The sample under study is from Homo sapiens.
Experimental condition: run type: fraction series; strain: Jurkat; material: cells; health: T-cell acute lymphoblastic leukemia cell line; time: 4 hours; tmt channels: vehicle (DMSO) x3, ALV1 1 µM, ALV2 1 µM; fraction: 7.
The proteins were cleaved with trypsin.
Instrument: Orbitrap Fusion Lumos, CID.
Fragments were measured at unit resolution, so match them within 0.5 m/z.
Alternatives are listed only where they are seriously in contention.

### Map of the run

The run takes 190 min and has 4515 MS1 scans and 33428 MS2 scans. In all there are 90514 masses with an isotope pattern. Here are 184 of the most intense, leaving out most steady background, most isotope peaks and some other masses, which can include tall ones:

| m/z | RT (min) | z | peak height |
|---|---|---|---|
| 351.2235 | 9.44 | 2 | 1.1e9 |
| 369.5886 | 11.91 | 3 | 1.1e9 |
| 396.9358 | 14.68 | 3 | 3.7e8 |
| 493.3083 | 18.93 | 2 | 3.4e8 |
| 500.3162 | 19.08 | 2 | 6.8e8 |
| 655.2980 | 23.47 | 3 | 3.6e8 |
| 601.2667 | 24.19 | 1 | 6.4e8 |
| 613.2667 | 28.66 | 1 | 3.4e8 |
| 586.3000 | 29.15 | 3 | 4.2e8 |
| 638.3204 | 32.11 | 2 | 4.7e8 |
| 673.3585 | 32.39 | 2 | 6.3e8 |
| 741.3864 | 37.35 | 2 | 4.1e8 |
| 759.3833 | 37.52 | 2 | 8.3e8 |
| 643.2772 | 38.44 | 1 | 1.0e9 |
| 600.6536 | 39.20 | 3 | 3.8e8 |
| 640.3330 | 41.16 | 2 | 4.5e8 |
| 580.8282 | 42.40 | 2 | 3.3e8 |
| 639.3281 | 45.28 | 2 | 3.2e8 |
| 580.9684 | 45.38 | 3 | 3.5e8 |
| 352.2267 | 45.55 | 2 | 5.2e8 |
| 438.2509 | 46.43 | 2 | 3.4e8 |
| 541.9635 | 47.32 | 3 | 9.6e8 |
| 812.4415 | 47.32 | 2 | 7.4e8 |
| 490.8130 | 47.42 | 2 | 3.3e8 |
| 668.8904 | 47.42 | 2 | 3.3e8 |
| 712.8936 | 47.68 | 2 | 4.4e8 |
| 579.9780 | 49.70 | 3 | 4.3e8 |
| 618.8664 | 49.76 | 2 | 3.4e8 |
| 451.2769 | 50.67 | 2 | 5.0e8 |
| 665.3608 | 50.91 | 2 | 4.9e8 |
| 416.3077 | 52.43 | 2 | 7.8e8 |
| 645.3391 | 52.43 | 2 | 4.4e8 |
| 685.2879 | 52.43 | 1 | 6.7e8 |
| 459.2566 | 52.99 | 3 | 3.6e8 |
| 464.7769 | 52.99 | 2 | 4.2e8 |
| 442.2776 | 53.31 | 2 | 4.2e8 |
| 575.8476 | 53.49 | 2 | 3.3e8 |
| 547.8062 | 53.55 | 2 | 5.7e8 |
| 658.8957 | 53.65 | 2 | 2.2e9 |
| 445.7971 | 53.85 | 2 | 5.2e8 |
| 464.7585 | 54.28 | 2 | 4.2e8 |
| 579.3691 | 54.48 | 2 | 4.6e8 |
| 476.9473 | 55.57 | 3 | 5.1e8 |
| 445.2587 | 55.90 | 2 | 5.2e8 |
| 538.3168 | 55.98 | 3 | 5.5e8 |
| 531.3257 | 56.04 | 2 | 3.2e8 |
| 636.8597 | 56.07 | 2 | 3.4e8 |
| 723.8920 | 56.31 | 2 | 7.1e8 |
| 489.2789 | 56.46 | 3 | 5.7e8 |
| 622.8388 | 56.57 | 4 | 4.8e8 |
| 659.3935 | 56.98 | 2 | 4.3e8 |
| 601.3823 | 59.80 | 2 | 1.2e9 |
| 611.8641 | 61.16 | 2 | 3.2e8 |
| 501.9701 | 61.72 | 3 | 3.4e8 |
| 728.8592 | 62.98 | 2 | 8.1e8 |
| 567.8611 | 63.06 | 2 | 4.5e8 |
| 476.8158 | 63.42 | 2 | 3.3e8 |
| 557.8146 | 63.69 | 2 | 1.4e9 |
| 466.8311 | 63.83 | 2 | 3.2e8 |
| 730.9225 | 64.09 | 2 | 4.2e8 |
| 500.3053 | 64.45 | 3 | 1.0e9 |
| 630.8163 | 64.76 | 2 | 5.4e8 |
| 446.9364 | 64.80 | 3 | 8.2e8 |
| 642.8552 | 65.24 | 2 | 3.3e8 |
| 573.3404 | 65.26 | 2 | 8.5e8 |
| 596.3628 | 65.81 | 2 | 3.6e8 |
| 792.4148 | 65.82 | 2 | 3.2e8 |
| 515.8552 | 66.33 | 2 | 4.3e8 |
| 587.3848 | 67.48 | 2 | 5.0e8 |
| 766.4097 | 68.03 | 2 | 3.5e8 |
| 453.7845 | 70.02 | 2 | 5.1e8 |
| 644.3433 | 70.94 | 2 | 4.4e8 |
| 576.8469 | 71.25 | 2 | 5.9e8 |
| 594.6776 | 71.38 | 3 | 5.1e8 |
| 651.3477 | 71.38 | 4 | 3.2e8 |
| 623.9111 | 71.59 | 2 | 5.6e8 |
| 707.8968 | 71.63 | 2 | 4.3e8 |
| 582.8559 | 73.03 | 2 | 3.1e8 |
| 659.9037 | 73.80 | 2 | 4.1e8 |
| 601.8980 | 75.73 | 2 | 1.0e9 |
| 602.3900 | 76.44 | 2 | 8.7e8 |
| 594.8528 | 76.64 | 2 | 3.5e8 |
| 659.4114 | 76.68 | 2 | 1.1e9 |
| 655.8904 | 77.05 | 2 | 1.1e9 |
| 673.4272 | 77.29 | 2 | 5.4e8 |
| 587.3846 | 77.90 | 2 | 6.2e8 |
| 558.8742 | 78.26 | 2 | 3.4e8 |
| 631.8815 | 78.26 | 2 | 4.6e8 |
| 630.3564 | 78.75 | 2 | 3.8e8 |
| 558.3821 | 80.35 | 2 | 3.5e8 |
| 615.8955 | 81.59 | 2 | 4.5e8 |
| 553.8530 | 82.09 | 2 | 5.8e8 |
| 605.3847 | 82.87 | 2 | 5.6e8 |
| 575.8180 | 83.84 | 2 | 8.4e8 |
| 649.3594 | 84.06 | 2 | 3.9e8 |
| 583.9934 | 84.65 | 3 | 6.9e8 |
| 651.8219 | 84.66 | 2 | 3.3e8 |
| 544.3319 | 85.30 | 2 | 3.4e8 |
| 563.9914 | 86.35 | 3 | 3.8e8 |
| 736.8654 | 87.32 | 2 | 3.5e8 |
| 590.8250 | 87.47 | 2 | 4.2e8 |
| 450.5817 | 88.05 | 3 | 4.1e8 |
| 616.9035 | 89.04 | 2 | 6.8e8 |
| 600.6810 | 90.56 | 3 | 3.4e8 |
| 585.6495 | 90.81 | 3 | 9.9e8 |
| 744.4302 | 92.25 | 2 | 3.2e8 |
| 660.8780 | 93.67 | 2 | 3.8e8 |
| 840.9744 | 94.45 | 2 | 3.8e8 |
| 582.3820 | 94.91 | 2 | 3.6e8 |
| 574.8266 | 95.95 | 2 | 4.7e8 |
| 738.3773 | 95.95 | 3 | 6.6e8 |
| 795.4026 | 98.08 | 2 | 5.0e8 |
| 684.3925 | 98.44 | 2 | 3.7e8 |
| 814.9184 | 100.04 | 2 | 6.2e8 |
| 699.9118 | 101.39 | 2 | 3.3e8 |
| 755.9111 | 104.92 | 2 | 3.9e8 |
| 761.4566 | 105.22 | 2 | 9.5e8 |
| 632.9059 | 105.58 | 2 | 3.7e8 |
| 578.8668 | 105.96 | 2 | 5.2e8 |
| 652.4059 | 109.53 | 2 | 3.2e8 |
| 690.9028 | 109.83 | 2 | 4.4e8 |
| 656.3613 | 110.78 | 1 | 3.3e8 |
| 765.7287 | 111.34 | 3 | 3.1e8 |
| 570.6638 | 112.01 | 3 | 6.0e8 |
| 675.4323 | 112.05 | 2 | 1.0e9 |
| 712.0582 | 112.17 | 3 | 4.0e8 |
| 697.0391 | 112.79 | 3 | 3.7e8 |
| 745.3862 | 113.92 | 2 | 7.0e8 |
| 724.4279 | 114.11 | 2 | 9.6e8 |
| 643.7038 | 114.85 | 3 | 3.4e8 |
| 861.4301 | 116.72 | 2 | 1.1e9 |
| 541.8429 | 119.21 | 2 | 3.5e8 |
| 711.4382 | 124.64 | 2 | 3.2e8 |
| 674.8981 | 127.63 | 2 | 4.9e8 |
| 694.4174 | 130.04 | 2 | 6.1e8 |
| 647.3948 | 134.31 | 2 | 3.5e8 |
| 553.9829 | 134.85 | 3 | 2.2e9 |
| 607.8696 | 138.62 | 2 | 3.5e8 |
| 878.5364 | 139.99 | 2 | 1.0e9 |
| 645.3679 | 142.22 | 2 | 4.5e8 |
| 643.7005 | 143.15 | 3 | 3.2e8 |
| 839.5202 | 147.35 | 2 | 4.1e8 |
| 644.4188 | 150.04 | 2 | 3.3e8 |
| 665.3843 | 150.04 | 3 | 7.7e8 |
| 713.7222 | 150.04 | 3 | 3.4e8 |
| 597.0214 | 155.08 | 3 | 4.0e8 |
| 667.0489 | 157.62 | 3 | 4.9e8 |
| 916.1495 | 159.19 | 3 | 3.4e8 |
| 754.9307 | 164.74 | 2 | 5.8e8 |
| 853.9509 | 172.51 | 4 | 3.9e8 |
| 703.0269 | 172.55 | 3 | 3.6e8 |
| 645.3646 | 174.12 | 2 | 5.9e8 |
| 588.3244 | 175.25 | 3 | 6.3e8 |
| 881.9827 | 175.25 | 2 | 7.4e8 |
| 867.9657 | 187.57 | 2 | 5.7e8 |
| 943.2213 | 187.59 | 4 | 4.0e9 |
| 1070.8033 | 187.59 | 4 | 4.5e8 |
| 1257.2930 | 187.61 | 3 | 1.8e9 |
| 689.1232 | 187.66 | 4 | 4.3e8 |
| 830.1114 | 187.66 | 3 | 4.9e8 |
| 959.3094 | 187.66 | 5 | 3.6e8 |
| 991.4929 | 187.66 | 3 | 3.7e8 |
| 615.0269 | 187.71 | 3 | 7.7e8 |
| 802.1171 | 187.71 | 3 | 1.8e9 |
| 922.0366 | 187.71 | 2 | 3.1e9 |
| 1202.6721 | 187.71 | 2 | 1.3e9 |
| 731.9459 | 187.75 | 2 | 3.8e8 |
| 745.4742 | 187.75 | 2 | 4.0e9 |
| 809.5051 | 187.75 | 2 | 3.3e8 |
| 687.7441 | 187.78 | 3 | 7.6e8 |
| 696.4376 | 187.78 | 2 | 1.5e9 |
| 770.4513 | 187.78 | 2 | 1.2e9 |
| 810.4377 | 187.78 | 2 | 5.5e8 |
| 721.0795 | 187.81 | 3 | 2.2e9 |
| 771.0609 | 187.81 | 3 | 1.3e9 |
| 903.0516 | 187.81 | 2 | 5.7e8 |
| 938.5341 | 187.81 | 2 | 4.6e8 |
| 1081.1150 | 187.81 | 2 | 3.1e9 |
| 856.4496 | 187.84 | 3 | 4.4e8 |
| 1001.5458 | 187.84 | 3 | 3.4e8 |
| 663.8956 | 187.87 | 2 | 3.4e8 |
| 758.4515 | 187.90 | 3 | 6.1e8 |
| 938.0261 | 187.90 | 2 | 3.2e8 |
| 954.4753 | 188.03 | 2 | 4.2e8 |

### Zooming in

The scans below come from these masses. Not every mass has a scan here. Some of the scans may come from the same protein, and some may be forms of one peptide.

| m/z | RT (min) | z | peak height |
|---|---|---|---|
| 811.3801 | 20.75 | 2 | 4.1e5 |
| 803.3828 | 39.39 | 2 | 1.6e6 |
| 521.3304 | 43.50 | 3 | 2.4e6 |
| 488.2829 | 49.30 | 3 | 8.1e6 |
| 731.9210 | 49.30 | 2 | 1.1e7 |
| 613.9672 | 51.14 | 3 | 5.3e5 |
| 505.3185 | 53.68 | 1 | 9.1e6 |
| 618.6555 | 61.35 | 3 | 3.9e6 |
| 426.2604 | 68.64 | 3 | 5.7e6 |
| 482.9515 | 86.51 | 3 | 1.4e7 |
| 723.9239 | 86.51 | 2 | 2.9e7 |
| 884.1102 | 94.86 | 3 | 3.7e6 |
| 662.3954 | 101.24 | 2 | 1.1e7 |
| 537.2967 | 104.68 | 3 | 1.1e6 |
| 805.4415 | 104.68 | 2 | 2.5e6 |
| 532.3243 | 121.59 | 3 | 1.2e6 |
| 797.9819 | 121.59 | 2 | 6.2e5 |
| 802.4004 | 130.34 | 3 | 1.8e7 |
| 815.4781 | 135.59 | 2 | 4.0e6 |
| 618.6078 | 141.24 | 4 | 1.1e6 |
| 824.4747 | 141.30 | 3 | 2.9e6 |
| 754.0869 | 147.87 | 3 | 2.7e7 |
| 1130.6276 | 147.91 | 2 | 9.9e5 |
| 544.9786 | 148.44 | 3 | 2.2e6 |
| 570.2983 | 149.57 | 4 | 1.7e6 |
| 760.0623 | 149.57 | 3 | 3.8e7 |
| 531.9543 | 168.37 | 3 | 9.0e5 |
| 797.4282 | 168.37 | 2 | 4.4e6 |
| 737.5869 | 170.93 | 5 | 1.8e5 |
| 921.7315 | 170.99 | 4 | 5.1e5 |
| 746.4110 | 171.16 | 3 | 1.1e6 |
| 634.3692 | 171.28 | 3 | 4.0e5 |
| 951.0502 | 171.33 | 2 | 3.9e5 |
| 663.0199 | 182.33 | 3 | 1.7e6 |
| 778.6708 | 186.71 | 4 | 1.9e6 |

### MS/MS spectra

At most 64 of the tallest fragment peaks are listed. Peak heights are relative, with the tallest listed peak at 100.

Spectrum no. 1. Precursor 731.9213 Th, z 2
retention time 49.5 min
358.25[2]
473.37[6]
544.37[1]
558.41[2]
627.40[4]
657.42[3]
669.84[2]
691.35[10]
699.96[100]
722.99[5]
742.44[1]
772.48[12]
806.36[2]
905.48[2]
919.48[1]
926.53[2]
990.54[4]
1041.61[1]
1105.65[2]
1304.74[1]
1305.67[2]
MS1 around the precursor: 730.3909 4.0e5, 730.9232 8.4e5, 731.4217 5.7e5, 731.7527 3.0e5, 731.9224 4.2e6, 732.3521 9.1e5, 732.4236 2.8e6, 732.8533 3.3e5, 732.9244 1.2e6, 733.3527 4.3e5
Top hit: [TMT6plex]-QSLVDM[Oxidation]APK[TMT6plex] (confidence 99%)
Protein: DNA-directed RNA polymerases I, II, and III subunit RPABC1 (POLR2E, P19388)
Assignments: 473.37 is y2, 544.37 is y3, 691.35 is y4, 1105.65 is y8, 558.41 is b3, 657.42 is b4, 772.48 is b5, 919.48 is b6, 990.54 is b7, 722.99 is precursor-H2O^2

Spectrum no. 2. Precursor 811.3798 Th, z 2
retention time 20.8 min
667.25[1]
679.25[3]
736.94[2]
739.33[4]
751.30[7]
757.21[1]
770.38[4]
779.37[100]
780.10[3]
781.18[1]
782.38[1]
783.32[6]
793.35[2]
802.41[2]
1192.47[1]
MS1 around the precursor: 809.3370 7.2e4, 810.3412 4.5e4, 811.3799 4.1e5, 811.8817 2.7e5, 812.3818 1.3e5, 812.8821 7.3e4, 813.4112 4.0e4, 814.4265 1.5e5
Top hit: [TMT6plex]-TVSGSC[Carbamidomethyl]M[Oxidation]STGFSR (confidence 60%)
Protein: BRCA1-A complex subunit Abraxas 1 (ABRAXAS1, Q6UWZ7), if the peptide is right
Assignments: 783.32 is y7-H2O, 793.35 is a6

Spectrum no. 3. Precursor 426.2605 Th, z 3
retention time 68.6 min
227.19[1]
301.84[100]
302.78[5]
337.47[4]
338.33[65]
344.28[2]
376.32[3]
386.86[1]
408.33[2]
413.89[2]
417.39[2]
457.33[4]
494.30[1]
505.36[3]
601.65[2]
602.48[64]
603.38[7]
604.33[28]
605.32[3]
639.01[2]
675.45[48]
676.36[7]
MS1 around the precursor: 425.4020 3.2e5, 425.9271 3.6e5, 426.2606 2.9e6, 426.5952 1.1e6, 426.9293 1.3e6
Top hit: [TMT6plex]-VQFAPEK[TMT6plex] (confidence 99%)
Protein: Beta-arrestin-2 (ARRB2, P32121)
Assignments: 376.32 is y1, 505.36 is y2, 602.48 is y3, 301.84 is y3^2, 337.47 is y4^2, 457.33 is b2, 604.33 is b3, 675.45 is b4, 338.33 is b4^2, 603.38 is y3 isotope, 605.32 is b3 isotope, 676.36 is b4 isotope

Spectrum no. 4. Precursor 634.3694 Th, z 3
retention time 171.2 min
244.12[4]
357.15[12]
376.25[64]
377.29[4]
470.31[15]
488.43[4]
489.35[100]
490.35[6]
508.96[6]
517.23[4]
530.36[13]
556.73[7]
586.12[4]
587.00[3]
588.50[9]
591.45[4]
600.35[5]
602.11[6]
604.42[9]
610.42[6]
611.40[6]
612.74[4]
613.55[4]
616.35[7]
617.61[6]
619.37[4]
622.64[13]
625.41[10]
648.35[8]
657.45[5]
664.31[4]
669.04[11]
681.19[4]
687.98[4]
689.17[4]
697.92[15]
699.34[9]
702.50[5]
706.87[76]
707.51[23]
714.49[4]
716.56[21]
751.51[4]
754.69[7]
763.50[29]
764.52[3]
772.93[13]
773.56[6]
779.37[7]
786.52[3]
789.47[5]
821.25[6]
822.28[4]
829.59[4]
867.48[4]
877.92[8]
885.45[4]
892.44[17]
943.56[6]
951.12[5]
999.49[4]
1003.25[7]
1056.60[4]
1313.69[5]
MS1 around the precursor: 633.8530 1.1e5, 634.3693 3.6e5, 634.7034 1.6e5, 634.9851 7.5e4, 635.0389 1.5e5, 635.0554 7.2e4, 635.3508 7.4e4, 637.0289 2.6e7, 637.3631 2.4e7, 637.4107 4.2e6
Top hit: NELLGTASVNLSNVLK[TMT6plex] (confidence 99%)
Protein: NEDD4-like E3 ubiquitin-protein ligase WWP2 (WWP2, O00308)
Assignments: 376.25 is y1, 489.35 is y2, 588.50 is y3, 702.50 is y4, 789.47 is y5, 687.98 is y11^2, 716.56 is y12^2, 772.93 is y13^2, 829.59 is y14^2, 244.12 is b2, 357.15 is b3, 470.31 is b4, 699.34 is b7, 786.52 is b8, 885.45 is b9, 999.49 is b10, 1313.69 is b13, 657.45 is b13^2, 706.87 is b14^2, 763.50 is b15^2, 867.48 is b9-H2O, 648.35 is b13-H2O^2, 697.92 is b14-H2O^2, 377.29 is y1 isotope, 490.35 is y2 isotope

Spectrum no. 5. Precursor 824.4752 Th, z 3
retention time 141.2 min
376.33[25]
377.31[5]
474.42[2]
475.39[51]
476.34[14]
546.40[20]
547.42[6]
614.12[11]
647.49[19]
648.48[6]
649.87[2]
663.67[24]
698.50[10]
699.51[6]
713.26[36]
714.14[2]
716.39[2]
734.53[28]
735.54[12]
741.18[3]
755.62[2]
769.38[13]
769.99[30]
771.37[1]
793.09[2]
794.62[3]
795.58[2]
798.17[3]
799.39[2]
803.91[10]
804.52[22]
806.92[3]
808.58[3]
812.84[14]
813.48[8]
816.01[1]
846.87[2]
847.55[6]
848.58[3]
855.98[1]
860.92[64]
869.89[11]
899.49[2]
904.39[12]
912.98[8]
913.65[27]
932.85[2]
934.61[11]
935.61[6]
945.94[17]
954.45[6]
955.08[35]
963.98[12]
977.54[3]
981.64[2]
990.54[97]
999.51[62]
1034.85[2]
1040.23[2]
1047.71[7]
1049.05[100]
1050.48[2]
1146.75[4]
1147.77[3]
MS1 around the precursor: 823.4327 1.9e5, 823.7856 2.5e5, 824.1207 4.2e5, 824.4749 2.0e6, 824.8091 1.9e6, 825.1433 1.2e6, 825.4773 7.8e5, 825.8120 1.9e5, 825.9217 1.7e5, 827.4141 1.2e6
Top hit: [TMT6plex]-SVHQIC[Carbamidomethyl]SGQVVLSLSTAVK[TMT6plex] (confidence 99%)
Protein: Mismatch repair endonuclease PMS2 (PMS2, P54278)
Assignments: 376.33 is y1, 475.39 is y2, 546.40 is y3, 647.49 is y4, 734.53 is y5, 847.55 is y6, 934.61 is y7, 1047.71 is y8, 1146.75 is y9, 794.62 is b5, 954.45 is b6, 614.12 is b9^2, 663.67 is b10^2, 713.26 is b11^2, 769.38 is b12^2, 812.84 is b13^2, 869.89 is b14^2, 912.98 is b15^2, 963.98 is b16^2, 999.51 is b17^2, 1049.05 is b18^2, 803.91 is b13-H2O^2, 377.31 is y1 isotope, 476.34 is y2 isotope, 547.42 is y3 isotope, 648.48 is y4 isotope, 735.54 is y5 isotope, 848.58 is y6 isotope, 935.61 is y7 isotope, 1147.77 is y9 isotope

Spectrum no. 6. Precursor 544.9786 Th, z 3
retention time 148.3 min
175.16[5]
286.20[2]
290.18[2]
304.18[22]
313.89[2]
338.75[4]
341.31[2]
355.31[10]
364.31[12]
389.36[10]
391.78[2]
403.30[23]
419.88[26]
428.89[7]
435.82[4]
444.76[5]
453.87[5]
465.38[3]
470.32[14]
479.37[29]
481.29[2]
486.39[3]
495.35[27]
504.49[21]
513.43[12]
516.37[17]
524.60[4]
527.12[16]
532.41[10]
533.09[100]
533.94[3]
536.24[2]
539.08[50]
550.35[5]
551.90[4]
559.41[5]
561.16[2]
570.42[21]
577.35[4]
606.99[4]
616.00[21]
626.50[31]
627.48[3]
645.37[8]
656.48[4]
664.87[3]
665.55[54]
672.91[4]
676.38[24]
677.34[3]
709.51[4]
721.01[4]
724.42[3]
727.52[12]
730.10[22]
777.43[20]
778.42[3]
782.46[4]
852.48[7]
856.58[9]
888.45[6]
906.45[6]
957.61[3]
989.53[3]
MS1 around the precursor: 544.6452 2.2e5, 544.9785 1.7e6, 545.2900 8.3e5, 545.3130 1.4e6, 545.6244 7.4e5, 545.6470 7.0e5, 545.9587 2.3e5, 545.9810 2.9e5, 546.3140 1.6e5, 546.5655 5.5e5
Top hit: [TMT6plex]-VLALTETC[Carbamidomethyl]LVER (confidence 99%)
Protein: DnaJ homolog subfamily C member 13 (DNAJC13, O75165)
Assignments: 175.16 is y1, 304.18 is y2, 403.30 is y3, 516.37 is y4, 676.38 is y5, 338.75 is y5^2, 777.43 is y6, 389.36 is y6^2, 906.45 is y7, 453.87 is y7^2, 504.49 is y8^2, 513.43 is b3, 626.50 is b4, 727.52 is b5, 364.31 is b5^2, 856.58 is b6, 428.89 is b6^2, 957.61 is b7, 479.37 is b7^2, 559.41 is b8^2, 616.00 is b9^2, 665.55 is b10^2, 730.10 is b11^2, 286.20 is y2-H2O, 888.45 is y7-H2O, 989.53 is y8-H2O, 709.51 is b5-H2O, 419.88 is b6-H2O^2, 470.32 is b7-H2O^2, 495.35 is b3-H2O or y8-H2O^2, 539.08 is precursor-H2O^3, 627.48 is b4 isotope, 677.34 is y5 isotope, 778.42 is y6 isotope

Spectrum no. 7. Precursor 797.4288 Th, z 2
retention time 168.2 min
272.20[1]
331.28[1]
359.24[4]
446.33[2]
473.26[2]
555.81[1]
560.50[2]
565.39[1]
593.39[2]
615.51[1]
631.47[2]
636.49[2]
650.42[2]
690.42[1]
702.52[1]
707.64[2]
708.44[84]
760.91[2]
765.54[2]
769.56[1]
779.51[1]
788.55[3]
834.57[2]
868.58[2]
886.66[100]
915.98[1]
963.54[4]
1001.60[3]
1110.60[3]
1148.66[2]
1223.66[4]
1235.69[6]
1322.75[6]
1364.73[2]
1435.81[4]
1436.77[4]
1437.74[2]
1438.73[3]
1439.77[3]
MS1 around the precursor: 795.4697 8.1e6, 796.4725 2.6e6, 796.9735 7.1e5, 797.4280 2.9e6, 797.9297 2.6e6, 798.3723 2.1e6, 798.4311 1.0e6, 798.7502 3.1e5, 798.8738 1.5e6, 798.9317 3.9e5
Top hit: [TMT6plex]-ESFDPSAFLVPR (confidence 99%)
Protein: Ubiquitin carboxyl-terminal hydrolase 32 (USP32, Q8NFA0) (or a close relative)
Assignments: 272.20 is y2, 631.47 is y5, 886.66 is y8, 1001.60 is y9, 1148.66 is y10, 1235.69 is y11, 359.24 is b1, 446.33 is b2, 593.39 is b3, 708.44 is b4, 963.54 is b7, 1110.60 is b8, 1223.66 is b9, 1322.75 is b10, 868.58 is y8-H2O, 690.42 is b4-H2O, 331.28 is a1, 565.39 is a3

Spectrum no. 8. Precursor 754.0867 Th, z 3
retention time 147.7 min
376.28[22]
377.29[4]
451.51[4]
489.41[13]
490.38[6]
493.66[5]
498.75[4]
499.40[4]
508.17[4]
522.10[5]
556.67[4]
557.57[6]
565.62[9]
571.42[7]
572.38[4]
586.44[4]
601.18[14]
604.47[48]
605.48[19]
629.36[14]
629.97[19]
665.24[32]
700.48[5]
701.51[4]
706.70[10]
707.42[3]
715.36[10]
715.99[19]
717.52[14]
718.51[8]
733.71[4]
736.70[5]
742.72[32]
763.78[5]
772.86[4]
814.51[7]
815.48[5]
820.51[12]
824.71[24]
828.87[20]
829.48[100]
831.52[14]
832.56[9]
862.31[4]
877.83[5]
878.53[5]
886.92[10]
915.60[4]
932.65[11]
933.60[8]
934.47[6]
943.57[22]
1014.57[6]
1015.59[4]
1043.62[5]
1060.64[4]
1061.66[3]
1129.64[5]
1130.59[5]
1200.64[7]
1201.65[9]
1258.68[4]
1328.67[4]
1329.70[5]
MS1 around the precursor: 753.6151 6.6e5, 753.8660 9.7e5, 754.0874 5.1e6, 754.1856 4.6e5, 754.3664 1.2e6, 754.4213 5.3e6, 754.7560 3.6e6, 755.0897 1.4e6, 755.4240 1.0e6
Top hit: [TMT6plex]-ELVENSLDAGATNIDLK[TMT6plex] (confidence 99%)
Protein: Mismatch repair endonuclease PMS2 (PMS2, P54278) (or a close relative)
Assignments: 376.28 is y1, 489.41 is y2, 604.47 is y3, 717.52 is y4, 831.52 is y5, 932.65 is y6, 1060.64 is y8, 571.42 is b3, 1014.57 is b7, 1129.64 is b8, 565.62 is b8^2, 1200.64 is b9, 601.18 is b9^2, 629.36 is b10^2, 1328.67 is b11, 665.24 is b11^2, 828.87 is b14^2, 586.44 is y3-H2O, 915.60 is y6-NH3, 1043.62 is y8-NH3, 706.70 is b12-H2O^2, 377.29 is y1 isotope, 490.38 is y2 isotope, 605.48 is y3 isotope, 718.51 is y4 isotope, 832.56 is y5 isotope, 933.60 is y6 isotope, 1015.59 is b7 isotope

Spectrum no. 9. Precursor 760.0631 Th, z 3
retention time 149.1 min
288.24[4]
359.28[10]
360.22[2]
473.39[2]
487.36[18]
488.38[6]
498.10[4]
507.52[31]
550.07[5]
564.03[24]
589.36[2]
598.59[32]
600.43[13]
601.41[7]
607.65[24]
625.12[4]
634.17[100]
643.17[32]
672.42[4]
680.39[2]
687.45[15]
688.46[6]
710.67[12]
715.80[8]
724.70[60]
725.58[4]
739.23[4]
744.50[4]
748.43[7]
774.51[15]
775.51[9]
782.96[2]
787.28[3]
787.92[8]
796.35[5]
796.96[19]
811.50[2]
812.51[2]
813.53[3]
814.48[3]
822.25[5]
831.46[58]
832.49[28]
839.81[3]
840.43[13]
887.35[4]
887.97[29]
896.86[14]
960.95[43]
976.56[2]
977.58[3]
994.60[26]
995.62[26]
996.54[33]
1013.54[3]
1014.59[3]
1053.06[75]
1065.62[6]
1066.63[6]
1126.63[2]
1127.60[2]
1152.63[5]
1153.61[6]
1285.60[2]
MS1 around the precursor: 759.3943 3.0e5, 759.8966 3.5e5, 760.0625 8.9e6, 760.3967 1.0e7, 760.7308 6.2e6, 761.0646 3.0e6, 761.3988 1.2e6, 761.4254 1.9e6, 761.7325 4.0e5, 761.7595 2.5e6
Top hit: [TMT6plex]-HEALMSDLSAYGSSIQALR (confidence 99%)
Protein: Spectrin alpha chain, non-erythrocytic 1 (SPTAN1, Q13813)
Assignments: 288.24 is y2, 359.28 is y3, 487.36 is y4, 600.43 is y5, 687.45 is y6, 774.51 is y7, 831.46 is y8, 994.60 is y9, 1065.62 is y10, 1152.63 is y11, 680.39 is b4, 811.50 is b5, 1013.54 is b7, 507.52 is b7^2, 1126.63 is b8, 564.03 is b8^2, 607.65 is b9^2, 643.17 is b10^2, 724.70 is b11^2, 796.35 is b13^2, 896.86 is b15^2, 960.95 is b16^2, 813.53 is y8-H2O, 976.56 is y9-H2O, 977.58 is y9-NH3, 598.59 is b9-H2O^2, 360.22 is y3 isotope, 488.38 is y4 isotope, 601.41 is y5 isotope, 688.46 is y6 isotope, 775.51 is y7 isotope, 832.49 is y8 isotope, 1014.59 is b7 isotope, 1127.60 is b8 isotope

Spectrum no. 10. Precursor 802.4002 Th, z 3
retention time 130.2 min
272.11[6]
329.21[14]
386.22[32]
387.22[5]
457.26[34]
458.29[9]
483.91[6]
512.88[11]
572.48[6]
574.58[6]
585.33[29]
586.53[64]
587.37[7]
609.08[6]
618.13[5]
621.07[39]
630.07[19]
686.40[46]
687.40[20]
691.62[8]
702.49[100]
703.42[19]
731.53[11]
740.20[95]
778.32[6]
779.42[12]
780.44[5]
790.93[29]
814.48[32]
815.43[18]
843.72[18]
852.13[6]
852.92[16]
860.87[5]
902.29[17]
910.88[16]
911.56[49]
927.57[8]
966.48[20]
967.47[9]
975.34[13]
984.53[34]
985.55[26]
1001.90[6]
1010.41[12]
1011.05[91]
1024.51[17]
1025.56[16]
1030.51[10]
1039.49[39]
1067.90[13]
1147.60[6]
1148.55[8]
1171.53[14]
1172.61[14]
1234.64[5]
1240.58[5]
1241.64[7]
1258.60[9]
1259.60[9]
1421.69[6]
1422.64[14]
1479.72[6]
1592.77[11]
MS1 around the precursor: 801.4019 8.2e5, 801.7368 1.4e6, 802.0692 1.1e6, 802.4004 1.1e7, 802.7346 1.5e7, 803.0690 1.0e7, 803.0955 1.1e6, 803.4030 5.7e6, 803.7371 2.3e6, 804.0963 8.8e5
Top hit: [TMT6plex]-GWNDPPQFSYGLQTQAGGPR (confidence 99%)
Protein: Steroid receptor RNA activator 1 (SRA1, Q9HD15)
Assignments: 272.11 is y2, 329.21 is y3, 386.22 is y4, 457.26 is y5, 585.33 is y6, 686.40 is y7, 814.48 is y8, 927.57 is y9, 984.53 is y10, 1147.60 is y11, 574.58 is y11^2, 1234.64 is y12, 618.13 is y12^2, 691.62 is y13^2, 852.92 is y16^2, 587.37 is b3, 1024.51 is b7, 512.88 is b7^2, 1171.53 is b8, 586.53 is b8^2, 1258.60 is b9, 1421.69 is b10, 740.20 is b11^2, 910.88 is b14^2, 975.34 is b15^2, 1010.41 is b16^2, 1039.49 is b17^2, 1067.90 is b18^2, 483.91 is y10-H2O^2, 1240.58 is b9-H2O, 1241.64 is b9-NH3, 702.49 is b10-H2O^2 or b4, 387.22 is y4 isotope, 458.29 is y5 isotope, 687.40 is y7 isotope, 815.43 is y8 isotope, 985.55 is y10 isotope

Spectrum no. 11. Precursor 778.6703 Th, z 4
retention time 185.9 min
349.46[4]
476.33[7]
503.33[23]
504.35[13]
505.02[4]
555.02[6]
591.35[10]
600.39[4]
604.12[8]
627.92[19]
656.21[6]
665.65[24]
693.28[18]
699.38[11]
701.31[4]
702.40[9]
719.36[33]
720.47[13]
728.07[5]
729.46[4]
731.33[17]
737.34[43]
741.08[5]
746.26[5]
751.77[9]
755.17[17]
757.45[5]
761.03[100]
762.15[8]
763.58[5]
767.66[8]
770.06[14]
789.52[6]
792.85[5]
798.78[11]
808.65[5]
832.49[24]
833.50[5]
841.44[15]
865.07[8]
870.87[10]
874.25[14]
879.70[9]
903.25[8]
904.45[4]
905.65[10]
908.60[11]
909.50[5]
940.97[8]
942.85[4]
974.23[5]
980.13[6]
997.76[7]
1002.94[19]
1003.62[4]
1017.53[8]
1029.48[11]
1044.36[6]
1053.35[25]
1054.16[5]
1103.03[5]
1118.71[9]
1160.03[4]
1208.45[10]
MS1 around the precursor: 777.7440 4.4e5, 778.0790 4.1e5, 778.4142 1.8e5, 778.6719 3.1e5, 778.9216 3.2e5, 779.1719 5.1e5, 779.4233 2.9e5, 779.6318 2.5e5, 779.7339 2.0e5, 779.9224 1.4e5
Top hit: [TMT6plex]-C[Carbamidomethyl]IPPPNVTGSLHLGHALTNAIQDSLTR (confidence 99%)
Protein: Valine--tRNA ligase (VARS1, P26640)
Assignments: 476.33 is y4, 591.35 is y5, 719.36 is y6, 832.49 is y7, 1017.53 is y9, 1118.71 is y10, 874.25 is y16^2, 1002.94 is y19^2, 1053.35 is y20^2, 1208.45 is y23^2, 870.87 is y25^3, 503.33 is b2, 600.39 is b3, 808.65 is b13^2, 905.65 is b15^2, 604.12 is b15^3, 940.97 is b16^2, 627.92 is b16^3, 997.76 is b17^2, 665.65 is b17^3, 699.38 is b18^3, 737.34 is b19^3, 761.03 is b20^3, 798.78 is b21^3, 841.44 is b22^3, 879.70 is b23^3, 701.31 is y6-H2O, 702.40 is y6-NH3 or y20^3, 833.50 is y7 isotope

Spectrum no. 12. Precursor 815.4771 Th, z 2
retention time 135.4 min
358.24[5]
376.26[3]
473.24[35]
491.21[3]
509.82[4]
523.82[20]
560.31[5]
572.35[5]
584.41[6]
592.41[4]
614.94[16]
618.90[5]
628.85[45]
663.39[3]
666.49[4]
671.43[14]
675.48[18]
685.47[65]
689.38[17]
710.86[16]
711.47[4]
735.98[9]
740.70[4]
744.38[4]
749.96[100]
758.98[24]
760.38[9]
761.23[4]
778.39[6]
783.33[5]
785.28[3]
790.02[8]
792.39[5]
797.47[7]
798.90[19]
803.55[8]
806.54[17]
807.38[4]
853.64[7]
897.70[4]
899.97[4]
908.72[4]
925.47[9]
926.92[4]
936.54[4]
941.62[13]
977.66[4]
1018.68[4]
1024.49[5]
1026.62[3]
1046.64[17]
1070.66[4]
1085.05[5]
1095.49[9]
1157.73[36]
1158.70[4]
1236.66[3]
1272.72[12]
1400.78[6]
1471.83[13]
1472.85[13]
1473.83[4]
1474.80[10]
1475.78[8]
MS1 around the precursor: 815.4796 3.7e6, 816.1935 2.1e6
Top hit: [TMT6plex]-QDSEK[TMT6plex]PLLEL (confidence 99%)
Protein: STARD3 N-terminal-like protein (STARD3NL, O95772)
Assignments: 584.41 is y5, 941.62 is y6, 1070.66 is y7, 1157.73 is y8, 1272.72 is y9, 358.24 is b1, 473.24 is b2, 560.31 is b3, 689.38 is b4, 1046.64 is b5, 523.82 is b5^2, 628.85 is b7^2, 685.47 is b8^2, 749.96 is b9^2, 671.43 is b4-H2O, 1018.68 is a5, 806.54 is precursor-H2O^2, 1158.70 is y8 isotope

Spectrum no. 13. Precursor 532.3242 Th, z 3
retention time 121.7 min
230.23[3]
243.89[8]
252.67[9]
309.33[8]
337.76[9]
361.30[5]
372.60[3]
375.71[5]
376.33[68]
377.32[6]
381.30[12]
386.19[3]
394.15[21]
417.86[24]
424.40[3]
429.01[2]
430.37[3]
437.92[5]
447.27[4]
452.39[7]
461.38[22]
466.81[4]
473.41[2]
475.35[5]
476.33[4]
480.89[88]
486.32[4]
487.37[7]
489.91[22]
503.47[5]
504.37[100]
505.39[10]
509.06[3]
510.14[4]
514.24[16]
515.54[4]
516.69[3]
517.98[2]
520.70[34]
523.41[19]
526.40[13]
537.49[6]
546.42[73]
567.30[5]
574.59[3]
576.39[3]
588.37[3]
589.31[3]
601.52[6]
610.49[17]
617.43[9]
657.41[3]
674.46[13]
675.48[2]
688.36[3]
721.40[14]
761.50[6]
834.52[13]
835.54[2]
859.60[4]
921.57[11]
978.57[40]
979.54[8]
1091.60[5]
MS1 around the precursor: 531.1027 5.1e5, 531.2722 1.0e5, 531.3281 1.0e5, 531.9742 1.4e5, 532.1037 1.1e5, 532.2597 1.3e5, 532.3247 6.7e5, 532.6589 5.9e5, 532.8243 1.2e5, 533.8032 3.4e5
Top hit: [TMT6plex]-LSYQLSGLQK[TMT6plex] (confidence 99%)
Protein: Lamin-B2 (LMNB2, Q03252)
Assignments: 376.33 is y1, 504.37 is y2, 252.67 is y2^2, 617.43 is y3, 309.33 is y3^2, 674.46 is y4, 337.76 is y4^2, 761.50 is y5, 381.30 is y5^2, 437.92 is y6^2, 430.37 is b2, 721.40 is b4, 834.52 is b5, 417.86 is b5^2, 921.57 is b6, 461.38 is b6^2, 978.57 is b7, 489.91 is b7^2, 1091.60 is b8, 546.42 is b8^2, 610.49 is b9^2, 486.32 is y2-H2O, 487.37 is y2-NH3, 657.41 is y4-NH3, 480.89 is b7-H2O^2, 526.40 is precursor-H2O^3, 377.32 is y1 isotope, 505.39 is y2 isotope, 675.48 is y4 isotope, 835.54 is b5 isotope, 979.54 is b7 isotope

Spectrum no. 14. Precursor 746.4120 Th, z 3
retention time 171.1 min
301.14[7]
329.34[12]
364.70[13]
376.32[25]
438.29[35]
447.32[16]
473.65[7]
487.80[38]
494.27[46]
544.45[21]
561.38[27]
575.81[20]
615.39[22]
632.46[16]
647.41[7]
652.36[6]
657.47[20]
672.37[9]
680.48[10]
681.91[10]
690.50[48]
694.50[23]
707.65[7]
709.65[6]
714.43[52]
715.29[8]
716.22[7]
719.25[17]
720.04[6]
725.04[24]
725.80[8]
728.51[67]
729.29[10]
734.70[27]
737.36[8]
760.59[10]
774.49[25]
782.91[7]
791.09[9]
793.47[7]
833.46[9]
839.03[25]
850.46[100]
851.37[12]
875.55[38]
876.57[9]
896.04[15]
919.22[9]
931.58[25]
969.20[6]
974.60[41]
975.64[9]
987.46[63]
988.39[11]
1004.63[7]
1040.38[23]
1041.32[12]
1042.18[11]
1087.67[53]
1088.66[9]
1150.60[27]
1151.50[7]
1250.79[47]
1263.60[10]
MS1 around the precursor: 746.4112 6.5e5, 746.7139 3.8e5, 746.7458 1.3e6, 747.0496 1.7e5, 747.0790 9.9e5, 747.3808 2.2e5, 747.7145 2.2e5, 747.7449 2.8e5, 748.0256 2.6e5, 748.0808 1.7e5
Top hit: [TMT6plex]-ASNLIFVLYHC[Carbamidomethyl]ENAK[TMT6plex] (confidence 99%)
Protein: Multiple inositol polyphosphate phosphatase 1 (MINPP1, Q9UNW1)
Assignments: 376.32 is y1, 447.32 is y2, 561.38 is y3, 690.50 is y4, 850.46 is y5, 987.46 is y6, 494.27 is y6^2, 1150.60 is y7, 575.81 is y7^2, 1263.60 is y8, 632.46 is y8^2, 681.91 is y9^2, 969.20 is y14^2, 301.14 is b1, 615.39 is b4, 728.51 is b5, 875.55 is b6, 438.29 is b6^2, 974.60 is b7, 487.80 is b7^2, 1087.67 is b8, 1250.79 is b9, 694.50 is b10^2, 774.49 is b11^2, 839.03 is b12^2, 896.04 is b13^2, 931.58 is b14^2, 833.46 is y5-NH3, 544.45 is b8^2 or y3-NH3, 851.37 is y5 isotope, 876.57 is b6 isotope, 975.64 is b7 isotope, 988.39 is y6 isotope, 1088.66 is b8 isotope, 1151.50 is y7 isotope

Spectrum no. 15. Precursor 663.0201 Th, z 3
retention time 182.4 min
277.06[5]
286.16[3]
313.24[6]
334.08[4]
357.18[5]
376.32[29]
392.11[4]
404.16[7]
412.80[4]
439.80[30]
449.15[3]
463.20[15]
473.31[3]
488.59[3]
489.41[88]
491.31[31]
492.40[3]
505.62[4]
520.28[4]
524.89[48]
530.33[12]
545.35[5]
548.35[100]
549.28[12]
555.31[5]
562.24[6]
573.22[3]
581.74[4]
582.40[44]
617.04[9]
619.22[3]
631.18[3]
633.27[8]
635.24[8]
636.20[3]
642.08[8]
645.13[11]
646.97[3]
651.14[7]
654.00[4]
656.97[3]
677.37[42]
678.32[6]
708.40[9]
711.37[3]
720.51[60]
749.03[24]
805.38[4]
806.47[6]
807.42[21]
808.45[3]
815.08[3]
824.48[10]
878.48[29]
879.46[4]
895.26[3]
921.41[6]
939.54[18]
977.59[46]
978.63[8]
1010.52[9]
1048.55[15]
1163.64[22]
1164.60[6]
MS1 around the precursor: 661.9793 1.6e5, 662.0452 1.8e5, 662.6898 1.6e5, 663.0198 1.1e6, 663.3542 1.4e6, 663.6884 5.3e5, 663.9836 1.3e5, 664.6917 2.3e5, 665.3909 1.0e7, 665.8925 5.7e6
Top hit: [TMT6plex]-DSLYVAVADFEGDK[TMT6plex] (confidence 99%)
Protein: SH3 and PX domain-containing protein 2B (SH3PXD2B, A1X283)
Assignments: 376.32 is y1, 491.31 is y2, 548.35 is y3, 677.37 is y4, 824.48 is y5, 412.80 is y5^2, 939.54 is y6, 1010.52 is y7, 555.31 is y8^2, 545.35 is b3, 708.40 is b4, 807.42 is b5, 878.48 is b6, 439.80 is b6^2, 977.59 is b7, 489.41 is b7^2, 1048.55 is b8, 524.89 is b8^2, 1163.64 is b9, 582.40 is b9^2, 720.51 is b11^2, 749.03 is b12^2, 473.31 is y2-H2O, 530.33 is y3-H2O, 921.41 is y6-H2O, 711.37 is b11-H2O^2, 492.40 is y2 isotope, 549.28 is y3 isotope, 678.32 is y4 isotope, 808.45 is b5 isotope, 879.46 is b6 isotope, 978.63 is b7 isotope, 1164.60 is b9 isotope

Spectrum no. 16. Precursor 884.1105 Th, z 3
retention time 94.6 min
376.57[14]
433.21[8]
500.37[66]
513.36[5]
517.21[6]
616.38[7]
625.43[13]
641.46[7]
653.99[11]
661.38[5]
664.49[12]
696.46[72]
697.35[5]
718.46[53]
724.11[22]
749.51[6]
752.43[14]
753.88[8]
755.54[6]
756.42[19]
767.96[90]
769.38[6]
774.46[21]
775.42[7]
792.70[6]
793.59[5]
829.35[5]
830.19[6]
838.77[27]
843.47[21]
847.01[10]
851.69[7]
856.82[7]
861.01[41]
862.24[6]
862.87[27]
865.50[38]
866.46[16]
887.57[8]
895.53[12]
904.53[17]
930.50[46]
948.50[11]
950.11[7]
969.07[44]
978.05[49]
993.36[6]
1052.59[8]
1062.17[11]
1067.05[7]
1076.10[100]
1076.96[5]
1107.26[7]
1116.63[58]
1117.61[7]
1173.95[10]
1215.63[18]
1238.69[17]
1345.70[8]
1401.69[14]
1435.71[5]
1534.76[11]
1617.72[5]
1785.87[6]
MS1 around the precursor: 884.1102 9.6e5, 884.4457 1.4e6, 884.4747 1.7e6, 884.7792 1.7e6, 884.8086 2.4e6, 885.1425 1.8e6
Top hit: [TMT6plex]-AAQHDLPASEGEVWSM[Oxidation]PVPVER (confidence 99%)
Protein: Katanin p60 ATPase-containing subunit A1 (KATNA1, O75449)
Assignments: 696.46 is y6, 843.47 is y7, 930.50 is y8, 1116.63 is y9, 1215.63 is y10, 1401.69 is y12, 1617.72 is y14, 1785.87 is y16, 950.11 is y17^2, 752.43 is b5, 376.57 is b5^2, 865.50 is b6, 433.21 is b6^2, 625.43 is b10^2, 653.99 is b11^2, 1435.71 is b12, 718.46 is b12^2, 1534.76 is b13, 767.96 is b13^2, 861.01 is b14^2, 904.53 is b15^2, 978.05 is b16^2, 1173.95 is b20^2, 1238.69 is b21^2, 895.53 is b15-H2O^2, 969.07 is b16-H2O^2, 500.37 is y4 or b3, 1076.10 is y19^2 or b18^2, 697.35 is y6 isotope, 866.46 is b6 isotope, 1117.61 is y9 isotope

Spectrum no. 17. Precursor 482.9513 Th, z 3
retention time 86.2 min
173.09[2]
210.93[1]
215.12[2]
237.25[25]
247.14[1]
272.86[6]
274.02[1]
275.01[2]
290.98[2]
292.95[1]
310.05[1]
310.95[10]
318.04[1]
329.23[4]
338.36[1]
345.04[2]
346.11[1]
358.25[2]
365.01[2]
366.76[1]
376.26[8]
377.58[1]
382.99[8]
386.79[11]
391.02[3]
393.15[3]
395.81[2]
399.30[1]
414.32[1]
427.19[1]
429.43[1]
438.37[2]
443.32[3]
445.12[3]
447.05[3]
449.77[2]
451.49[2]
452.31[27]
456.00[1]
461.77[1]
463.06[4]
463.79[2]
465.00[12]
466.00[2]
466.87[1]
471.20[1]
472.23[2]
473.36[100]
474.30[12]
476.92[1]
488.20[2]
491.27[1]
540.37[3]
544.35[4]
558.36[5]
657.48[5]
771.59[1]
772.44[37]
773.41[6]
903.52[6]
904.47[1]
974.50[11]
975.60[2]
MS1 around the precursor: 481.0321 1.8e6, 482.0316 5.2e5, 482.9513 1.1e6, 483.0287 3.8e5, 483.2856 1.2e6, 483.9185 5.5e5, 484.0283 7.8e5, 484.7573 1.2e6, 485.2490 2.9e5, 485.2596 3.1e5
Against scan 1, the neutral mass is about 16.00 Da lighter. Recurring here: that scan's b3, b4, b5, y2 and y3. Moved by the same mass: scan 1's b6 to 903.52, b7 to 974.50.
Top hit: [TMT6plex]-QSLVDMAPK[TMT6plex] (confidence 99%)
Protein: DNA-directed RNA polymerases I, II, and III subunit RPABC1 (POLR2E, P19388)
Assignments: 376.26 is y1, 473.36 is y2, 237.25 is y2^2, 544.35 is y3, 272.86 is y3^2, 558.36 is b3, 657.48 is b4, 772.44 is b5, 903.52 is b6, 452.31 is b6^2, 974.50 is b7, 540.37 is b3-H2O, 443.32 is b6-H2O^2, 386.79 is b5^2 or y5-H2O^2, 474.30 is y2 isotope, 904.47 is b6 isotope, 975.60 is b7 isotope

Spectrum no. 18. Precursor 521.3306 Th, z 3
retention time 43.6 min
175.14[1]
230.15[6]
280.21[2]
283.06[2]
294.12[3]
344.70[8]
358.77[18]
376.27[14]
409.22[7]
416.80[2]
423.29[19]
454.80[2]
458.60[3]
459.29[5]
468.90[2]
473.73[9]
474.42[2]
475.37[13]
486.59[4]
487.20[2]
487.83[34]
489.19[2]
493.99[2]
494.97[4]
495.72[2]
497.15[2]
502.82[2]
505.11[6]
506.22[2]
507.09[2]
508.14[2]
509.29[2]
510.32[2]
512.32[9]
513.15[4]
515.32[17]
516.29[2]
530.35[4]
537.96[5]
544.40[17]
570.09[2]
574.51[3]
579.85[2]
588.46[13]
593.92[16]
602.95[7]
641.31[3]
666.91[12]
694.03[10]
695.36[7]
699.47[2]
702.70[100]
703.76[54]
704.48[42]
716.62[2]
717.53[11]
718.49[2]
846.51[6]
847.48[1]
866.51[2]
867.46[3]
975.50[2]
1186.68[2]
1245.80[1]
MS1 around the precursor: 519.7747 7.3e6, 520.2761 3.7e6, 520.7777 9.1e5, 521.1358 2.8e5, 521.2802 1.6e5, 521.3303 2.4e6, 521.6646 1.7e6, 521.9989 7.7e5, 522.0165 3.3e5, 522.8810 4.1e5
Top hit: [TMT6plex]-EK[TMT6plex]EEVIK[TMT6plex] (confidence 85%)
Protein: Uncharacterized protein C10orf67, mitochondrial (C10orf67, Q8IYJ2)
Assignments: 376.27 is y1, 588.46 is y3, 717.53 is y4, 846.51 is y5, 358.77 is b2^2, 423.29 is b3^2, 487.83 is b4^2, 1186.68 is b6, 515.32 is precursor-H2O^3, 718.49 is y4 isotope, 847.48 is y5 isotope

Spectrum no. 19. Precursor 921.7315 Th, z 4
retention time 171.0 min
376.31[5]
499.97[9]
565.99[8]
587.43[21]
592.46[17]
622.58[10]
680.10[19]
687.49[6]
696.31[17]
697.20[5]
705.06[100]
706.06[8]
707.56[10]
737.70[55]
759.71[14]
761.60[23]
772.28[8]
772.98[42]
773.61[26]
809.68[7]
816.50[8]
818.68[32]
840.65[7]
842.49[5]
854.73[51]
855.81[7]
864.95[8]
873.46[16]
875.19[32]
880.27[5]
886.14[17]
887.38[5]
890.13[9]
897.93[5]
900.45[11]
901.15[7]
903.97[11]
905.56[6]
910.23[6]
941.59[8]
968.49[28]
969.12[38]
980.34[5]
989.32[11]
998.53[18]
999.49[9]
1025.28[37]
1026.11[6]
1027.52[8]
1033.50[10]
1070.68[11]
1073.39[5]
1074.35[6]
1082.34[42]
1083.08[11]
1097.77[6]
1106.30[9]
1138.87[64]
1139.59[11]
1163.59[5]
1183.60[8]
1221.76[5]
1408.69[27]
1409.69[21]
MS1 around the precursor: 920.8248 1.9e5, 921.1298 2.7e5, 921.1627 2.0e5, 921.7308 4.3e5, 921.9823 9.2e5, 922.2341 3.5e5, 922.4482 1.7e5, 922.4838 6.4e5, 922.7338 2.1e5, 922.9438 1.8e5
Top hit: [TMT6plex]-K[TMT6plex]PPMMSIDDAYEVLNLPQGQGPHDESK[TMT6plex] (confidence 99%)
Protein: DnaJ homolog subfamily C member 13 (DNAJC13, O75165)
Assignments: 376.31 is y1, 592.46 is y3, 707.56 is y4, 941.59 is y6, 998.53 is y7, 499.97 is y7^2, 1183.60 is y9, 1408.69 is y11, 705.06 is y11^2, 761.60 is y12^2, 818.68 is y13^2, 875.19 is y14^2, 989.32 is y16^2, 1070.68 is y17^2, 1106.30 is y18^2, 1163.59 is y19^2, 1033.50 is y26^3, 587.43 is b1, 565.99 is b6^2, 622.58 is b7^2, 680.10 is b8^2, 772.98 is b10^2, 854.73 is b11^2, 1025.28 is b14^2, 1082.34 is b15^2, 1138.87 is b16^2, 737.70 is b9^2 or y18^3, 968.49 is b13^2 or y24^3, 999.49 is y7 isotope, 1409.69 is y11 isotope

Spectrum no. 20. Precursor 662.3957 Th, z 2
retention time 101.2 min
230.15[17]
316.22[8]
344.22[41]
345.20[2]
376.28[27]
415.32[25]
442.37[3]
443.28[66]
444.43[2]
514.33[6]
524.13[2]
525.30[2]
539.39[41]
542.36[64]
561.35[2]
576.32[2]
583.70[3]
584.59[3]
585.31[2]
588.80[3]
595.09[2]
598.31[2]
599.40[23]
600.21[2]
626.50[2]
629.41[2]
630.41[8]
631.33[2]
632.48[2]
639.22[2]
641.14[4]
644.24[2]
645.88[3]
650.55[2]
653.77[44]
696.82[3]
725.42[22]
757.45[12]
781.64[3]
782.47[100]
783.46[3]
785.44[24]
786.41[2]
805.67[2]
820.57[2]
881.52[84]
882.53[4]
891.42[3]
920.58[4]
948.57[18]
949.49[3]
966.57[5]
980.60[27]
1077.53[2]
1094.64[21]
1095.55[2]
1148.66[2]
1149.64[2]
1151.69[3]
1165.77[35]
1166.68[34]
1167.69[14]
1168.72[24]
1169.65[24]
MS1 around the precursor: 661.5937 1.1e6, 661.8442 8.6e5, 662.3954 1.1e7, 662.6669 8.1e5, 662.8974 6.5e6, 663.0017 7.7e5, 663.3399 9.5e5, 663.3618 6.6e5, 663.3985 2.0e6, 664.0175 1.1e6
Top hit: [TMT6plex]-NVVGWYK[TMT6plex] (confidence 99%)
Protein: BRCA1-A complex subunit Abraxas 1 (ABRAXAS1, Q6UWZ7)
Assignments: 376.28 is y1, 539.39 is y2, 725.42 is y3, 782.47 is y4, 881.52 is y5, 980.60 is y6, 344.22 is b1, 443.28 is b2, 542.36 is b3, 599.40 is b4, 785.44 is b5, 948.57 is b6, 316.22 is a1, 415.32 is a2, 514.33 is a3, 757.45 is a5, 920.58 is a6, 653.77 is precursor-H2O^2, 444.43 is b2 isotope, 600.21 is b4 isotope, 783.46 is y4 isotope, 786.41 is b5 isotope, 882.53 is y5 isotope, 949.49 is b6 isotope

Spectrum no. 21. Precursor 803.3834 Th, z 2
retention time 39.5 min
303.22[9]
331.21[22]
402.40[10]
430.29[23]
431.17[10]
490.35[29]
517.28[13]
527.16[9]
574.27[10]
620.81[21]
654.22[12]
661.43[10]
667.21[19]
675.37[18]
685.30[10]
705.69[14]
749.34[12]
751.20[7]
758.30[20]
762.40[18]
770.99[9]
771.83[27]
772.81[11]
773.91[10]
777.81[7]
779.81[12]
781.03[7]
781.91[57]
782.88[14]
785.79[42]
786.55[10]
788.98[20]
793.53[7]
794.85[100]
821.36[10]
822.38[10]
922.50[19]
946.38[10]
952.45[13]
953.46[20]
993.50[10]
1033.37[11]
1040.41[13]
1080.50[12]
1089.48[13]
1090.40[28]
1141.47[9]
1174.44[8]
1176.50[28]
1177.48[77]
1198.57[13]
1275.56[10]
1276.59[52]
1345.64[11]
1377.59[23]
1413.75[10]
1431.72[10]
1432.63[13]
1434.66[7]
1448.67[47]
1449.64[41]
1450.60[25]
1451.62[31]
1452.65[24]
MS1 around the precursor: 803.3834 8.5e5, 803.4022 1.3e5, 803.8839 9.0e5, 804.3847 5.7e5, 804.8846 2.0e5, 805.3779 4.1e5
Top hit: [TMT6plex]-TVSGSC[Carbamidomethyl]MSTGFSR (confidence 99%)
Protein: BRCA1-A complex subunit Abraxas 1 (ABRAXAS1, Q6UWZ7)
Assignments: 654.22 is y6, 1089.48 is y10, 1176.50 is y11, 1275.56 is y12, 331.21 is b1, 430.29 is b2, 517.28 is b3, 574.27 is b4, 661.43 is b5, 821.36 is b6, 952.45 is b7, 1431.72 is b12, 1413.75 is b12-H2O, 303.22 is a1, 402.40 is a2, 793.53 is a6, 794.85 is precursor-H2O^2

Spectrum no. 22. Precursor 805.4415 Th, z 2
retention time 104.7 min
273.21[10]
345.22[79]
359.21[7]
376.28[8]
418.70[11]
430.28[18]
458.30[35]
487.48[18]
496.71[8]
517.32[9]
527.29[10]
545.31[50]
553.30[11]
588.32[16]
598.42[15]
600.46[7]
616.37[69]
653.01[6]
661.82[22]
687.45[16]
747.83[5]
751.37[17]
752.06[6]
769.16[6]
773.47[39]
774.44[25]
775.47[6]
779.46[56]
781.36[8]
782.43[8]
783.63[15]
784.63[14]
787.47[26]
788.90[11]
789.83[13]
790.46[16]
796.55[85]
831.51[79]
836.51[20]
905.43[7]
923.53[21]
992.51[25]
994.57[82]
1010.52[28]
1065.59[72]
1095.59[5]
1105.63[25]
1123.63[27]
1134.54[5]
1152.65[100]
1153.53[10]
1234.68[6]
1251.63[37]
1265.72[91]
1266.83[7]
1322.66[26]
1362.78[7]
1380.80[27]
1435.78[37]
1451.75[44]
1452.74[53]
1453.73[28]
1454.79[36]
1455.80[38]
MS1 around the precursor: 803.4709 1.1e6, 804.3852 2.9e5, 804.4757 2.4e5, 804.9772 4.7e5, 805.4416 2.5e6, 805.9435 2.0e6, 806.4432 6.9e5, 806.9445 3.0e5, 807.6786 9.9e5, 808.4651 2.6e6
Relative to scan 9, the neutral mass is about 668.30 Da lighter. Recurring here: scan 9's y4, y5, y6, y7, y8, y9, y10 and y11. Moved by the same mass: scan 9's b7 to 345.22 (b1 here), b8 to 458.30 (b2 here).
Top hit: [TMT6plex]-DLSAYGSSIQALR (confidence 99%)
Protein: Spectrin alpha chain, non-erythrocytic 1 (SPTAN1, Q13813)
Assignments: 359.21 is y3, 487.48 is y4, 600.46 is y5, 687.45 is y6, 774.44 is y7, 831.51 is y8, 994.57 is y9, 1065.59 is y10, 1152.65 is y11, 1265.72 is y12, 345.22 is b1, 458.30 is b2, 545.31 is b3, 616.37 is b4, 779.46 is b5, 836.51 is b6, 923.53 is b7, 1010.52 is b8, 1123.63 is b9, 1251.63 is b10, 1322.66 is b11, 1435.78 is b12, 1134.54 is y11-H2O, 527.29 is b3-H2O, 598.42 is b4-H2O, 905.43 is b7-H2O, 992.51 is b8-H2O, 1105.63 is b9-H2O, 1234.68 is b10-NH3, 430.28 is a2, 517.32 is a3, 588.32 is a4, 751.37 is a5, 1095.59 is a9, 796.55 is precursor-H2O^2, 775.47 is y7 isotope, 1153.53 is y11 isotope, 1266.83 is y12 isotope

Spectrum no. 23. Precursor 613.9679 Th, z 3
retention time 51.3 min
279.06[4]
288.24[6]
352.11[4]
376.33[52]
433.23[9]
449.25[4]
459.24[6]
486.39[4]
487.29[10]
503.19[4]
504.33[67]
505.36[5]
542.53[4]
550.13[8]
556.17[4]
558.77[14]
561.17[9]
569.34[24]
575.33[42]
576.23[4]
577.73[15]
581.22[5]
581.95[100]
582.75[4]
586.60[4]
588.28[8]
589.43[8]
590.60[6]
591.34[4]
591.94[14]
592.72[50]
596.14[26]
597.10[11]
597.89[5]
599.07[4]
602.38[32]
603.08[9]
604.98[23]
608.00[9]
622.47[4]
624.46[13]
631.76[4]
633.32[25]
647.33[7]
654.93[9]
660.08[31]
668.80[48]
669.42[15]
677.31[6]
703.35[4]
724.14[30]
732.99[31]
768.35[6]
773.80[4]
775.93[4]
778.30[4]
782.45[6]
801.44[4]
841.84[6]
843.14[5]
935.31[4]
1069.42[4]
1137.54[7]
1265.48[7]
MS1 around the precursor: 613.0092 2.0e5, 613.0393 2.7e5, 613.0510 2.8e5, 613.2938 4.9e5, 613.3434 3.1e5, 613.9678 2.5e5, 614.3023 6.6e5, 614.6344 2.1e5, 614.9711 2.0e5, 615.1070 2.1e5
Top hit: FEFHYPNSDQAQK[TMT6plex] (confidence 99%)
Protein: Coiled-coil and C2 domain-containing protein 1B (CC2D1B, Q5T0F9)
Assignments: 376.33 is y1, 504.33 is y2, 575.33 is y3, 288.24 is y3^2, 703.35 is y4, 558.77 is y8^2, 782.45 is y11^2, 561.17 is b4, 935.31 is b7, 1137.54 is b9, 569.34 is b9^2, 1265.48 is b10, 633.32 is b10^2, 668.80 is b11^2, 732.99 is b12^2, 486.39 is y2-H2O, 487.29 is y2-NH3, 801.44 is y5-NH3, 459.24 is b7-H2O^2, 624.46 is b10-H2O^2, 608.00 is precursor-H2O^3, 505.36 is y2 isotope, 576.23 is y3 isotope

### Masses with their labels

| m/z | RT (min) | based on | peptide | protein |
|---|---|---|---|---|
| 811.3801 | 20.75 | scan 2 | [TMT6plex]-TVSGSC[Carbamidomethyl]M[Oxidation]STGFSR (uncertain) | ABRAXAS1, if the peptide is right |
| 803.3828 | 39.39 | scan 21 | [TMT6plex]-TVSGSC[Carbamidomethyl]MSTGFSR | ABRAXAS1 |
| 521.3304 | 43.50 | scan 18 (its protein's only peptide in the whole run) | [TMT6plex]-EK[TMT6plex]EEVIK[TMT6plex] | C10orf67 (rests on one peptide) |
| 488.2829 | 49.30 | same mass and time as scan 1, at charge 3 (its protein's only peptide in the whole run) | [TMT6plex]-QSLVDM[Oxidation]APK[TMT6plex] | POLR2E (rests on one peptide) |
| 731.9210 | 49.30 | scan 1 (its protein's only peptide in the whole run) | [TMT6plex]-QSLVDM[Oxidation]APK[TMT6plex] | POLR2E (rests on one peptide) |
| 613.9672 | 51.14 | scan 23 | FEFHYPNSDQAQK[TMT6plex] | CC2D1B |
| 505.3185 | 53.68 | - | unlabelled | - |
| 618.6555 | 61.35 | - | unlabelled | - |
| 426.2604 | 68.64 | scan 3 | [TMT6plex]-VQFAPEK[TMT6plex] | ARRB2 |
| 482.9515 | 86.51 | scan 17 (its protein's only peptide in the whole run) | [TMT6plex]-QSLVDMAPK[TMT6plex] | POLR2E (rests on one peptide) |
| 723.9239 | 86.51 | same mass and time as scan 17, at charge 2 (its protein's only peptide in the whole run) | [TMT6plex]-QSLVDMAPK[TMT6plex] | POLR2E (rests on one peptide) |
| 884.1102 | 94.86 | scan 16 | [TMT6plex]-AAQHDLPASEGEVWSM[Oxidation]PVPVER | KATNA1 |
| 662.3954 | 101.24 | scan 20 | [TMT6plex]-NVVGWYK[TMT6plex] | ABRAXAS1 |
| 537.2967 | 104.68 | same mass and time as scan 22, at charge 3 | [TMT6plex]-DLSAYGSSIQALR | SPTAN1 |
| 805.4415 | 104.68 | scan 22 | [TMT6plex]-DLSAYGSSIQALR | SPTAN1 |
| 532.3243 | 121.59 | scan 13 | [TMT6plex]-LSYQLSGLQK[TMT6plex] | LMNB2 |
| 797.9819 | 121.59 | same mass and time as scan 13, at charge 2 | [TMT6plex]-LSYQLSGLQK[TMT6plex] | LMNB2 |
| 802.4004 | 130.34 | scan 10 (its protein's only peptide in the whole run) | [TMT6plex]-GWNDPPQFSYGLQTQAGGPR | SRA1 (rests on one peptide) |
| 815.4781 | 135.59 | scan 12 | [TMT6plex]-QDSEK[TMT6plex]PLLEL | STARD3NL |
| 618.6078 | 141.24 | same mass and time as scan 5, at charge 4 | [TMT6plex]-SVHQIC[Carbamidomethyl]SGQVVLSLSTAVK[TMT6plex] | PMS2 |
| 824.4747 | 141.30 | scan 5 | [TMT6plex]-SVHQIC[Carbamidomethyl]SGQVVLSLSTAVK[TMT6plex] | PMS2 |
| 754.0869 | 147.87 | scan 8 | [TMT6plex]-ELVENSLDAGATNIDLK[TMT6plex] | PMS2 (or a close relative) |
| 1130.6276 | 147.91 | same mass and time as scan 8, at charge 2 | [TMT6plex]-ELVENSLDAGATNIDLK[TMT6plex] | PMS2 (or a close relative) |
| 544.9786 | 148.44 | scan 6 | [TMT6plex]-VLALTETC[Carbamidomethyl]LVER | DNAJC13 |
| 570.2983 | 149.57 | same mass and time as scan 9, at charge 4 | [TMT6plex]-HEALMSDLSAYGSSIQALR | SPTAN1 |
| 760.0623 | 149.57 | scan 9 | [TMT6plex]-HEALMSDLSAYGSSIQALR | SPTAN1 |
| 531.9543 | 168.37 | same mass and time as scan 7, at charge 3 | [TMT6plex]-ESFDPSAFLVPR | USP32 (or a close relative) |
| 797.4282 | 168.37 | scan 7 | [TMT6plex]-ESFDPSAFLVPR | USP32 (or a close relative) |
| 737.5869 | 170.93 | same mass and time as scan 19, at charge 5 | [TMT6plex]-K[TMT6plex]PPMMSIDDAYEVLNLPQGQGPHDESK[TMT6plex] | DNAJC13 |
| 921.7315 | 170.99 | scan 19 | [TMT6plex]-K[TMT6plex]PPMMSIDDAYEVLNLPQGQGPHDESK[TMT6plex] | DNAJC13 |
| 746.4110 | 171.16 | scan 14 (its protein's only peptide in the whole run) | [TMT6plex]-ASNLIFVLYHC[Carbamidomethyl]ENAK[TMT6plex] | MINPP1 (rests on one peptide) |
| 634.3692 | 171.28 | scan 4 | NELLGTASVNLSNVLK[TMT6plex] | WWP2 |
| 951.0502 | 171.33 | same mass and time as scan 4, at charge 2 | NELLGTASVNLSNVLK[TMT6plex] | WWP2 |
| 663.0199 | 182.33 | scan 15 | [TMT6plex]-DSLYVAVADFEGDK[TMT6plex] | SH3PXD2B |
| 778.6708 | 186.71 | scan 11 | [TMT6plex]-C[Carbamidomethyl]IPPPNVTGSLHLGHALTNAIQDSLTR | VARS1 |

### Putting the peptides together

- Scans 5 and 8: 2 peptides of Mismatch repair endonuclease PMS2 (PMS2, P54278). These scans cover residues 22-57 of its 862 residues. 1 of the peptides could also come from a close relative.
- Scans 6 and 19: 2 peptides of DnaJ homolog subfamily C member 13 (DNAJC13, O75165). These scans cover residues 254-265 and 1293-1319 of its 2243 residues.
- Scans 9 and 22: 2 peptides of Spectrin alpha chain, non-erythrocytic 1 (SPTAN1, Q13813). These scans cover residues 932-950 of its 2472 residues.
- Scans 20 and 21: 2 peptides of BRCA1-A complex subunit Abraxas 1 (ABRAXAS1, Q6UWZ7). These scans cover residues 95-101 and 181-193 of its 409 residues. Scan 2 may belong here too.